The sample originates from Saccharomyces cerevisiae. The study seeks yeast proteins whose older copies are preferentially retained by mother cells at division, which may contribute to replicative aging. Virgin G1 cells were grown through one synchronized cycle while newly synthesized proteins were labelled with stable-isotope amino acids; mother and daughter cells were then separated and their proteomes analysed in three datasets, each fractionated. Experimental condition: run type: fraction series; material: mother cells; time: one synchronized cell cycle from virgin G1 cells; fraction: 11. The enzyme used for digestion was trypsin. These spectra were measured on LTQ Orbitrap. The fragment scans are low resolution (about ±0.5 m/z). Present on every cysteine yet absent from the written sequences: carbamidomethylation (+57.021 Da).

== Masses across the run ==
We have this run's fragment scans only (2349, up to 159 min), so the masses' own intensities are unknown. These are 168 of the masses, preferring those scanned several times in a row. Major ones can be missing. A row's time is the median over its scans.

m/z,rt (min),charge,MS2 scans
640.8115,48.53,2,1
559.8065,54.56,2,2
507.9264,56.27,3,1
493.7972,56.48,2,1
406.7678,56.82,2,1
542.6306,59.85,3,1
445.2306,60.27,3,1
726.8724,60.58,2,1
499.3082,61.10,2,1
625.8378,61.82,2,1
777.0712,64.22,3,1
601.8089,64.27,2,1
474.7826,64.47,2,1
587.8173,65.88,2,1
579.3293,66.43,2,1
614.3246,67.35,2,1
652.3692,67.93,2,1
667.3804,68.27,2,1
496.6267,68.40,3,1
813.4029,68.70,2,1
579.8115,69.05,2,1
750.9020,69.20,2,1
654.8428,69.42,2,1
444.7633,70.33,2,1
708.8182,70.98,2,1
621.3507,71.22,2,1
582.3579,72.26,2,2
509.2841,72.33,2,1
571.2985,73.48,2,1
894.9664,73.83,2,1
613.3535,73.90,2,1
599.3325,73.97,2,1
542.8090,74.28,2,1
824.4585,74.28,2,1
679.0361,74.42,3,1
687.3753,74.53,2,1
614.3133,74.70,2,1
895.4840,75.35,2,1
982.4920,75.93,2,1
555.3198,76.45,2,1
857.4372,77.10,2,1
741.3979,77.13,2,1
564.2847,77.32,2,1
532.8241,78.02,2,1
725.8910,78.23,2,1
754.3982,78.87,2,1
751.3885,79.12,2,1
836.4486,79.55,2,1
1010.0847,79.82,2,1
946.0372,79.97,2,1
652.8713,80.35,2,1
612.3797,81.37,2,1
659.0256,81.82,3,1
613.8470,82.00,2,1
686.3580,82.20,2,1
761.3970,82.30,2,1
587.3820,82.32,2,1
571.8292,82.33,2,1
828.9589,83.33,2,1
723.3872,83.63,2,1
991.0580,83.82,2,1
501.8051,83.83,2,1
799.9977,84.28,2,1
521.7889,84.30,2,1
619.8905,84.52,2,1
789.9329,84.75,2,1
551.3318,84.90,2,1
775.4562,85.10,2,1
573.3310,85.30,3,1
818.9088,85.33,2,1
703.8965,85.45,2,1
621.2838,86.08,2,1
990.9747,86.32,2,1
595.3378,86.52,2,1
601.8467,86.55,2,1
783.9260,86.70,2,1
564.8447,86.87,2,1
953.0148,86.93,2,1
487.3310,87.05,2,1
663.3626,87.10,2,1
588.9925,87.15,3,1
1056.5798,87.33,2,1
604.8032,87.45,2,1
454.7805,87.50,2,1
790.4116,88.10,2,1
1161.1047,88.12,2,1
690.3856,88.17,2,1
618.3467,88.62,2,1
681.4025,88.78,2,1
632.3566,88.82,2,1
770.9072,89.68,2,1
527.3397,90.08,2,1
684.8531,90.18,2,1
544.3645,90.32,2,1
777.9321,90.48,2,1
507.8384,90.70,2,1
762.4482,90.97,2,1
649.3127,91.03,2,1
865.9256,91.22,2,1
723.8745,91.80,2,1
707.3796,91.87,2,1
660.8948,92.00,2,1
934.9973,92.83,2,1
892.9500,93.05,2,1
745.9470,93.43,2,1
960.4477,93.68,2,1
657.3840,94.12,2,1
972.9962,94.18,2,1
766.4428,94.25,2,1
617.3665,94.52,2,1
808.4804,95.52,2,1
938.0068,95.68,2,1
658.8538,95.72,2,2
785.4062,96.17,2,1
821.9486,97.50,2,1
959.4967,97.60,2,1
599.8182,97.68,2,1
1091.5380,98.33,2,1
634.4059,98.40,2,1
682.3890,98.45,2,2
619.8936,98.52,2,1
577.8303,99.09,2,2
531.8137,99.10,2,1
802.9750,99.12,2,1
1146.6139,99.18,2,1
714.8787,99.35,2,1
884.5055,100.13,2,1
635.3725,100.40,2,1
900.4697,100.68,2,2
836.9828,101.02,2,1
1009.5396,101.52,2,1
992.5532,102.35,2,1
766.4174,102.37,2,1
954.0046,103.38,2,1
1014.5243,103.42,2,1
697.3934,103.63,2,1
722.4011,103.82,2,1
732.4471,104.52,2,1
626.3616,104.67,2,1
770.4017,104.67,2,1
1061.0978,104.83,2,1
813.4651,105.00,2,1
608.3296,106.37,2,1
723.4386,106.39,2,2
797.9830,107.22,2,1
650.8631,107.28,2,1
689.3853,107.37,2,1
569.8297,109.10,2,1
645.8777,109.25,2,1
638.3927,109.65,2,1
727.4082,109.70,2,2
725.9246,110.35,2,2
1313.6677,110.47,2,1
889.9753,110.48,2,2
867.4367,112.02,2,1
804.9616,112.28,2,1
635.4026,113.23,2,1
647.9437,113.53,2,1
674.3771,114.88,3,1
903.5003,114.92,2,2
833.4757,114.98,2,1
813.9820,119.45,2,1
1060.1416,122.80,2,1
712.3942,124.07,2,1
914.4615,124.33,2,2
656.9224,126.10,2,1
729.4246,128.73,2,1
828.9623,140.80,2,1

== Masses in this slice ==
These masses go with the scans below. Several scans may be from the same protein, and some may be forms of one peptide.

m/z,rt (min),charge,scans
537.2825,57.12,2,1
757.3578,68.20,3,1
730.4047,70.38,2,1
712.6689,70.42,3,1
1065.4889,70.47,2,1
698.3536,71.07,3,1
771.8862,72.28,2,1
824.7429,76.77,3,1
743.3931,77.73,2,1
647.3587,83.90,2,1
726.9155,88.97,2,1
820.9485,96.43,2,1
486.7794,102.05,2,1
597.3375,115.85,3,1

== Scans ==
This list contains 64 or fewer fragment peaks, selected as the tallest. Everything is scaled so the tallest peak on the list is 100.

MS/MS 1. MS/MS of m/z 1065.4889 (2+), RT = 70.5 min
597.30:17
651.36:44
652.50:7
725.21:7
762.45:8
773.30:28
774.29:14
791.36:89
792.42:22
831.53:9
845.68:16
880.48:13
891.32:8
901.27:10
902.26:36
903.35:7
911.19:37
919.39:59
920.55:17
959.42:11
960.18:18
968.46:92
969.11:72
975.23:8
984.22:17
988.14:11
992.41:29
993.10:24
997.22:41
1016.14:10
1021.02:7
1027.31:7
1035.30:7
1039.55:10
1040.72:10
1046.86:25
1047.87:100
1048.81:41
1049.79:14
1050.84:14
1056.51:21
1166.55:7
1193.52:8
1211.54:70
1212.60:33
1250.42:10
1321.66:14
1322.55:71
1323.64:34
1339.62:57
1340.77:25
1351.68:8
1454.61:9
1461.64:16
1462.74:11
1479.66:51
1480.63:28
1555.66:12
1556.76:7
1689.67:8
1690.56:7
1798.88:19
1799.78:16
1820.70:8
Putative peptide: HGHNETDQPSFTQPLMYK [near certain, 99%]
From: 2-oxoglutarate dehydrogenase, mitochondrial (KGD1, P20967)
Interpreted peaks: y10-H2O++ = 597.30; y5 = 651.36; y5 isotope = 652.50; y6-NH3 = 762.45; b7-H2O = 773.30; b7 = 791.36; b7 isotope = 792.42; y7 = 880.48; a8 = 891.32; b8-H2O = 901.27; b16++ = 911.19; b8 = 919.39; b8 isotope = 920.55; y16-H2O++ = 959.42; y16++ = 968.46; y17-H2O++ = 988.14; b17++ = 992.41; y17++ = 997.22; prec-H2O++ = 1056.51; y10 = 1211.54; y10 isotope = 1212.60; b11 = 1250.42; y11-H2O = 1321.66; y11 = 1339.62; y11 isotope = 1340.77; b12 = 1351.68; y12 = 1454.61; b13-H2O = 1461.64; b13-H2O isotope = 1462.74; b13 = 1479.66; b13 isotope = 1480.63; y13 = 1555.66; y13 isotope = 1556.76; b15 = 1689.67; b15 isotope = 1690.56; y15 = 1798.88; y15 isotope = 1799.78; b16 = 1820.70

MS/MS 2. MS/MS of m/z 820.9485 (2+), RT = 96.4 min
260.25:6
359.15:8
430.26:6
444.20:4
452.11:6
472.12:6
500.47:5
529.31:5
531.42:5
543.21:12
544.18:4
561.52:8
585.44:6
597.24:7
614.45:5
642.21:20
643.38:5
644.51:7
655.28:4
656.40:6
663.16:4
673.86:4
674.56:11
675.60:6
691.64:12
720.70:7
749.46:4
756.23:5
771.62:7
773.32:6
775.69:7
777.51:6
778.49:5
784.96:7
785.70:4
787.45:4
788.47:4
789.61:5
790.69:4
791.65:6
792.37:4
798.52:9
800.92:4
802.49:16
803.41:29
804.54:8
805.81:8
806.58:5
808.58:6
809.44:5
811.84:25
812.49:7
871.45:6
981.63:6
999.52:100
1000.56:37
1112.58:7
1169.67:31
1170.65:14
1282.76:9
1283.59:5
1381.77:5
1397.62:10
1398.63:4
Putative peptide: VCVLGLPEELMRPK [near certain, 99%]
From: Ribosomal RNA-processing protein 12 (RRP12, Q12754)
Interpreted peaks: b2 = 260.25; b3 = 359.15; a4 = 444.20; b4 = 472.12; b5 = 529.31; y4 = 531.42; y10++ = 585.44; a6 = 614.45; b6 = 642.21; b6 isotope = 643.38; y5 = 644.51; y12++ = 691.64; y6 = 773.32; prec-H2O++ = 811.84; y8-H2O = 981.63; y8 = 999.52; y8 isotope = 1000.56; y9 = 1112.58; y10 = 1169.67; y10 isotope = 1170.65; y11 = 1282.76; y11 isotope = 1283.59; y12 = 1381.77; b12 = 1397.62; b12 isotope = 1398.63

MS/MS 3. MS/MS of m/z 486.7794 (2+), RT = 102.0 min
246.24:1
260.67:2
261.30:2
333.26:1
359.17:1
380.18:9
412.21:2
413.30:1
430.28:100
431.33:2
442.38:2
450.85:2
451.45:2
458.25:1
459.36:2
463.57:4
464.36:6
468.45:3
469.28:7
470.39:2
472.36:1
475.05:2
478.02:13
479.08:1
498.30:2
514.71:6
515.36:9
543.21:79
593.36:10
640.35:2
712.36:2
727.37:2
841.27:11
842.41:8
Putative peptide: unidentified

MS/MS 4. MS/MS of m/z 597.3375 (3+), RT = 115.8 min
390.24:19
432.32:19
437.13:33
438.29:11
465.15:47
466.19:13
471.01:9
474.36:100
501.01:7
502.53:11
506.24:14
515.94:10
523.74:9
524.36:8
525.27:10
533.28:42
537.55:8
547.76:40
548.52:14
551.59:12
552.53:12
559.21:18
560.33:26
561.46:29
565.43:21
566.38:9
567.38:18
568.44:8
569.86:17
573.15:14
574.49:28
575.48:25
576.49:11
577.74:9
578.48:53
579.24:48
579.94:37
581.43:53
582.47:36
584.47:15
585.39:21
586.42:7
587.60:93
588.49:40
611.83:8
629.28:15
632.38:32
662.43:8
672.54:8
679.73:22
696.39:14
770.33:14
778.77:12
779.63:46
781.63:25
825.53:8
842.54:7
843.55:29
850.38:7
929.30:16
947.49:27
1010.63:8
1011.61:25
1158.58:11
Putative peptide: no reliable match

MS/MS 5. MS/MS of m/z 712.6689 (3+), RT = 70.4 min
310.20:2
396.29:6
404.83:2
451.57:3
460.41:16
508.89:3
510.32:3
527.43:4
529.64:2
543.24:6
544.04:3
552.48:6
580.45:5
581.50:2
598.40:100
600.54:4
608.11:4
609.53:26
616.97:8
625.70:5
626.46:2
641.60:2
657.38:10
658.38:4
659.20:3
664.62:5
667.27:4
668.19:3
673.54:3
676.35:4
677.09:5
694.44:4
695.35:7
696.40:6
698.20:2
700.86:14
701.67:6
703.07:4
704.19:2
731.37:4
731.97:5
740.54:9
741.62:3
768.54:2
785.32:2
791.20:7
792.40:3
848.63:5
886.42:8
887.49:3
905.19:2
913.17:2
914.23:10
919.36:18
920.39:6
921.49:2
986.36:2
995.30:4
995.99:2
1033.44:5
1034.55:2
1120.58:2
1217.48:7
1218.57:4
Relative to scan 1, this peptide measures about 6.02 Da heavier. Shared peaks include that scan's b7 and b8. Moved by the same mass: scan 1's y5 to 657.38, y7 to 886.42, y10 to 1217.48.
Putative peptide: HGHNETDQPSFTQPLMYK[Label:13C(6)] [very likely, 90%]
From: 2-oxoglutarate dehydrogenase, mitochondrial (KGD1, P20967)
Interpreted peaks: b8++ = 460.41; y10++ = 609.53; b11-H2O++ = 616.97; b11++ = 625.70; y5 = 657.38; y5 isotope = 658.38; b13++ = 740.54; y6 = 785.32; b7 = 791.20; b7 isotope = 792.40; y7 = 886.42; y7 isotope = 887.49; b8 = 919.36; b8 isotope = 920.39; y8 = 1033.44; y8 isotope = 1034.55; y9 = 1120.58; y10 = 1217.48; y10 isotope = 1218.57

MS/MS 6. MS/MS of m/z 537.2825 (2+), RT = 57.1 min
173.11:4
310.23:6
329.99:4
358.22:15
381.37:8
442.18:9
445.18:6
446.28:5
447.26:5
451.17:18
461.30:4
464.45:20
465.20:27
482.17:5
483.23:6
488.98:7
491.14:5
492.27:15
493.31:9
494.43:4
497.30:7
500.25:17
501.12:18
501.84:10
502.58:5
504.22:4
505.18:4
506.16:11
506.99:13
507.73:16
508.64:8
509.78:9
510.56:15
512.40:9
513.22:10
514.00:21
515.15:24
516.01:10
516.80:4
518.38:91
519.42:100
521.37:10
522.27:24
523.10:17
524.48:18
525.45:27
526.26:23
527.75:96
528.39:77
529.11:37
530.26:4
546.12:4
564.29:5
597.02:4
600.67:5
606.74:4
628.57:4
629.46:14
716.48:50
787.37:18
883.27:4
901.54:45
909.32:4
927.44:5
Putative peptide: unassigned

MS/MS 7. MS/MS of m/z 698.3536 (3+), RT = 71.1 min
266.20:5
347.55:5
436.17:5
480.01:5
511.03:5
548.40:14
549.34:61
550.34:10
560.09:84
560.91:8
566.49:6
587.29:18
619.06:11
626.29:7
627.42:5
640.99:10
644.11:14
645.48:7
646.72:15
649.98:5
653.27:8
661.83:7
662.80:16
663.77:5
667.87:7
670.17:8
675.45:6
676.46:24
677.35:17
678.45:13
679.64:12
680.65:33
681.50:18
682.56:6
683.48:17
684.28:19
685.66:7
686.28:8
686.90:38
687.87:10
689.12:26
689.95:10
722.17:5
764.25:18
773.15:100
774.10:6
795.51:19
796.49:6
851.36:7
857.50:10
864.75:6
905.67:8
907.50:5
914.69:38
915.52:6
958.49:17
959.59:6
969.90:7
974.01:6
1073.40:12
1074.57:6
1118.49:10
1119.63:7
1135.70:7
Putative peptide: HQVALPPNYDYTPIAEHK [near certain, 99%]
From: ATP-dependent RNA helicase DOB1 (MTR4, P47047)
Interpreted peaks: b4 = 436.17; b9++ = 511.03; b5 = 549.34; b5 isotope = 550.34; y10++ = 619.06; b11-H2O++ = 640.99; y13++ = 773.15; y7 = 795.51; b8 = 857.50; y16++ = 914.69; y8 = 958.49; y8 isotope = 959.59; b17++ = 974.01; y9 = 1073.40; y9 isotope = 1074.57; b10 = 1135.70

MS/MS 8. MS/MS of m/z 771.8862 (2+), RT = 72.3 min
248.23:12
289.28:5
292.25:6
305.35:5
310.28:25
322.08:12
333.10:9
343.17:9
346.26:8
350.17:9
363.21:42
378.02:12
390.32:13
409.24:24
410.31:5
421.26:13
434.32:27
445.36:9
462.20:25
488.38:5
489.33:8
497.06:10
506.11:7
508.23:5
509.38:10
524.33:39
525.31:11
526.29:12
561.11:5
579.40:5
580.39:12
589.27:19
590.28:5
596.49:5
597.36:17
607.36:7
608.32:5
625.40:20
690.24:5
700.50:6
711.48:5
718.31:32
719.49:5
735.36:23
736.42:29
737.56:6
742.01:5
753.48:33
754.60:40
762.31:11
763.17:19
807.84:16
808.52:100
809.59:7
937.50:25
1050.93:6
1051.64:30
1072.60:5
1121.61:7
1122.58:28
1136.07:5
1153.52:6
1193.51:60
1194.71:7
Putative peptide: WYAANEPTTLTNR[Label:13C(6)] [near certain, 99%]
From: Post-transcriptional regulator MKT1 (MKT1, P40850)
Interpreted peaks: a2 = 322.08; b2 = 350.17; b3 = 421.26; y4 = 509.38; y9++ = 526.29; b5-NH3 = 589.27; b5-NH3 isotope = 590.28; y11++ = 597.36; y6 = 711.48; b6-NH3 = 718.31; b6-NH3 isotope = 719.49; b6 = 735.36; prec-H2O++ = 763.17; y7 = 808.52; y7 isotope = 809.59; y8 = 937.50; y9 = 1051.64; y10 = 1122.58; y11 = 1193.51

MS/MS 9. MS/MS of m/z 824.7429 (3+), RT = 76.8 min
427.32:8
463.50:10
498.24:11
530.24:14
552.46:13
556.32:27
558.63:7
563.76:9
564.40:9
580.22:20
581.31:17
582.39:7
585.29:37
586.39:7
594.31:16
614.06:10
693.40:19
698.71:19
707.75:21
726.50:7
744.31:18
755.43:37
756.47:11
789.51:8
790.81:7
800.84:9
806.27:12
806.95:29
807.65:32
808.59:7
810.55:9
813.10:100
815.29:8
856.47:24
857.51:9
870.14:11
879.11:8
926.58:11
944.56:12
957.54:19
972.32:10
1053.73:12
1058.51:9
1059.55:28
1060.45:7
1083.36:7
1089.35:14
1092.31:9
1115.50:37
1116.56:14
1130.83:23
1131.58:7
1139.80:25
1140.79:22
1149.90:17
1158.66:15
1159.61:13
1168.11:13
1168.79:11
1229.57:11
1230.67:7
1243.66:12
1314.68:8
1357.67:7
Putative peptide: HGTAYTITVDVAQGTTTGISAHDR [near certain, 99%]
From: 3,4-dihydroxy-2-butanone 4-phosphate synthase (RIB3, Q99258)
Interpreted peaks: y3 = 427.32; y4 = 498.24; b5 = 530.24; y11++ = 558.63; y5 = 585.29; y5 isotope = 586.39; b14++ or y14++ = 707.75; b7 = 744.31; y7 = 755.43; y7 isotope = 756.47; y8 = 856.47; y8 isotope = 857.51; b18-H2O++ = 879.11; b9-H2O = 926.58; b9 or b19++ = 944.56; y9 = 957.54; y19++ = 972.32; y20++ = 1053.73; y10 = 1058.51; b10 = 1059.55; b10 isotope = 1060.45; y21++ = 1089.35; b22++ = 1092.31; y11 = 1115.50; y11 isotope = 1116.56; y22++ = 1139.80; b23++ = 1149.90; b11 = 1158.66; b11 isotope = 1159.61; y23++ = 1168.11; b12 = 1229.57; b12 isotope = 1230.67; y12 = 1243.66; y13 = 1314.68; b13 = 1357.67

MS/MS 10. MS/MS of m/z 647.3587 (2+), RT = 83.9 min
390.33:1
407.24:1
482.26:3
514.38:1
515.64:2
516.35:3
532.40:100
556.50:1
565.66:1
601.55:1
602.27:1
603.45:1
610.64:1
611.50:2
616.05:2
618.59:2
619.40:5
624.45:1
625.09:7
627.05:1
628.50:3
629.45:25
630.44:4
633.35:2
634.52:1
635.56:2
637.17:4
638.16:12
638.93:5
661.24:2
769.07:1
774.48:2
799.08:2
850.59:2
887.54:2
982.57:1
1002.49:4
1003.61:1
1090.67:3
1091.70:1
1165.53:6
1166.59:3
Putative peptide: KYDLLNTLEGK [very likely, 90%]
From: SAGA complex subunit SPT8 (SPT8, P38915)
Interpreted peaks: prec-H2O++ = 638.16; y7 = 774.48; y8 = 887.54; y9 = 1002.49; y9 isotope = 1003.61; b9 = 1090.67; b9 isotope = 1091.70; y10 = 1165.53; y10 isotope = 1166.59

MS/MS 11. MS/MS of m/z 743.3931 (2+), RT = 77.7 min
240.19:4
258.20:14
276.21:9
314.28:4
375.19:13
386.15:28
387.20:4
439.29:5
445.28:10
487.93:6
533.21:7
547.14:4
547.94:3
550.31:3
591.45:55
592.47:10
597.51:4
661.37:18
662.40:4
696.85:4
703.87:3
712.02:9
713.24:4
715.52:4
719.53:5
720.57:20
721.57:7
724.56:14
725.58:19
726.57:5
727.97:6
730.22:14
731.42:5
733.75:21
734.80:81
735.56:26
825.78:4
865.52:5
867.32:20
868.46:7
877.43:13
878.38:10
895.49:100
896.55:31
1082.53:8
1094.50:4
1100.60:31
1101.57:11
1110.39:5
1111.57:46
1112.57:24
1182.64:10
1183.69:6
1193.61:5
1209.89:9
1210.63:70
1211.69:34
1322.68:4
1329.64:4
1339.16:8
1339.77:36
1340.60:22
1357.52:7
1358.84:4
Putative peptide: unassigned

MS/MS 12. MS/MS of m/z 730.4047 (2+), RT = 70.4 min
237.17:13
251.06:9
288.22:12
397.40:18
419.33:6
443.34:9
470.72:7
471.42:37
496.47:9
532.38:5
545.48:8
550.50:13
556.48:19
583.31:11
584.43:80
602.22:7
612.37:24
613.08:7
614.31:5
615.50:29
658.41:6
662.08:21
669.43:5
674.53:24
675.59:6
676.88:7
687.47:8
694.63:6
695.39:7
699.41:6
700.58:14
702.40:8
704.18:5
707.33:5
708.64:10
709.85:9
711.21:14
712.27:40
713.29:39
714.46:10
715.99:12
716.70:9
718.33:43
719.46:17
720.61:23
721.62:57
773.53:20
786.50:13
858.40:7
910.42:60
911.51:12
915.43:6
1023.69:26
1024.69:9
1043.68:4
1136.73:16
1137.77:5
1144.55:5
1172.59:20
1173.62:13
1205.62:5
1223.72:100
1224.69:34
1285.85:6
Putative peptide: HVSILHVEQELR [near certain, 99%]
From: Protein GCN20 (GCN20, P43535)
Interpreted peaks: b2 = 237.17; y2 = 288.22; b4-H2O = 419.33; b5-H2O = 532.38; y4 = 545.48; b5 = 550.50; y10++ = 612.37; y11++ = 662.08; b6-H2O = 669.43; y5 = 674.53; y5 isotope = 675.59; b6 = 687.47; prec-H2O++ = 721.62; y6 = 773.53; b7 = 786.50; y7 = 910.42; y7 isotope = 911.51; b8 = 915.43; y8 = 1023.69; y8 isotope = 1024.69; b9 = 1043.68; y9 = 1136.73; y9 isotope = 1137.77; b10 = 1172.59; b10 isotope = 1173.62; y10-H2O = 1205.62; y10 = 1223.72; y10 isotope = 1224.69; b11 = 1285.85

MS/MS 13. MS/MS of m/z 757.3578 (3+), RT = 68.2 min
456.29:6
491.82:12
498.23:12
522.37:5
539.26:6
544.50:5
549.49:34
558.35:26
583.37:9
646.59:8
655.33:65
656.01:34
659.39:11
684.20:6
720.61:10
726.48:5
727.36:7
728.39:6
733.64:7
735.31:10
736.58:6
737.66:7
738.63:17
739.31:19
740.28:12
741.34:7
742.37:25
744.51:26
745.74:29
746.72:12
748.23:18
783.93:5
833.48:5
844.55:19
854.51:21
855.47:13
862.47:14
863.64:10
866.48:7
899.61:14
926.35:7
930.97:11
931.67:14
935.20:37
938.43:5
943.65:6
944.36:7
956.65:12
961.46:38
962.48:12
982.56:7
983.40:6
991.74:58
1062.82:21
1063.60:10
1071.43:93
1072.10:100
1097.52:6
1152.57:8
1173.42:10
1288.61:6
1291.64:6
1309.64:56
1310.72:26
Putative peptide: KCIAACTGVPDDKWEQTYK [near certain, 99%]
From: Fatty acid synthase subunit beta (FAS1, P07149)
Interpreted peaks: b4-NH3 = 456.29; y7++ = 491.82; y4-NH3 = 522.37; y4 = 539.26; b5 = 544.50; y8++ = 549.49; y10-H2O++ = 646.59; y10++ = 655.33; y12++ = 733.64; y13++ = 783.93; b8-H2O = 844.55; y6 = 854.51; y6 isotope = 855.47; b8 = 862.47; b8 isotope = 863.64; b15++ = 866.48; y15++ = 899.61; y16++ = 935.20; b9 = 961.46; b9 isotope = 962.48; y7 = 982.56; y7 isotope = 983.40; y17++ = 991.74; b18++ or y18-H2O++ = 1062.82; y18++ = 1071.43; y8 = 1097.52; b11 = 1173.42; b12 = 1288.61; y10-H2O = 1291.64; y10 = 1309.64; y10 isotope = 1310.72

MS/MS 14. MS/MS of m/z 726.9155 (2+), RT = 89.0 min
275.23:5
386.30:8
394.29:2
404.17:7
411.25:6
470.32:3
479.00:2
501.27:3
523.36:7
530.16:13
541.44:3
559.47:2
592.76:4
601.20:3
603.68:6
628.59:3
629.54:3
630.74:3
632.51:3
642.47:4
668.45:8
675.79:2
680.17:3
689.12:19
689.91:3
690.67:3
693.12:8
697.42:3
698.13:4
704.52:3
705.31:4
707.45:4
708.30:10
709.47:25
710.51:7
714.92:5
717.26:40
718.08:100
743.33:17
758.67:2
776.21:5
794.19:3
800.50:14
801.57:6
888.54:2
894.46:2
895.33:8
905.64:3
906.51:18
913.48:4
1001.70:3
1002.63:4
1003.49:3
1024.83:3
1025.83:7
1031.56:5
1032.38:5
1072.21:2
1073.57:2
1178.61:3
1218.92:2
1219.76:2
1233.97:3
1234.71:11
Putative peptide: no confident match

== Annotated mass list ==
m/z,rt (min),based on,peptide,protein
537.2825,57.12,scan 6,unlabelled,-
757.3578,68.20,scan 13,KCIAACTGVPDDKWEQTYK,FAS1
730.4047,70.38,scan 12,HVSILHVEQELR,GCN20
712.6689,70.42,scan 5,HGHNETDQPSFTQPLMYK[Label:13C(6)],KGD1
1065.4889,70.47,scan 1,HGHNETDQPSFTQPLMYK,KGD1
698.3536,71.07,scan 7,HQVALPPNYDYTPIAEHK,MTR4
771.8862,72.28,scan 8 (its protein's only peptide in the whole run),WYAANEPTTLTNR[Label:13C(6)],MKT1 (rests on one peptide)
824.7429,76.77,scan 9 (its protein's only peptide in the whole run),HGTAYTITVDVAQGTTTGISAHDR,RIB3 (rests on one peptide)
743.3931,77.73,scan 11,unlabelled,-
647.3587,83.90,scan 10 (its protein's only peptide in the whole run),KYDLLNTLEGK,SPT8 (rests on one peptide)
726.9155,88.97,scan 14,unlabelled,-
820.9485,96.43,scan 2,VCVLGLPEELMRPK,RRP12
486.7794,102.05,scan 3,unlabelled,-
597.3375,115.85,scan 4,unlabelled,-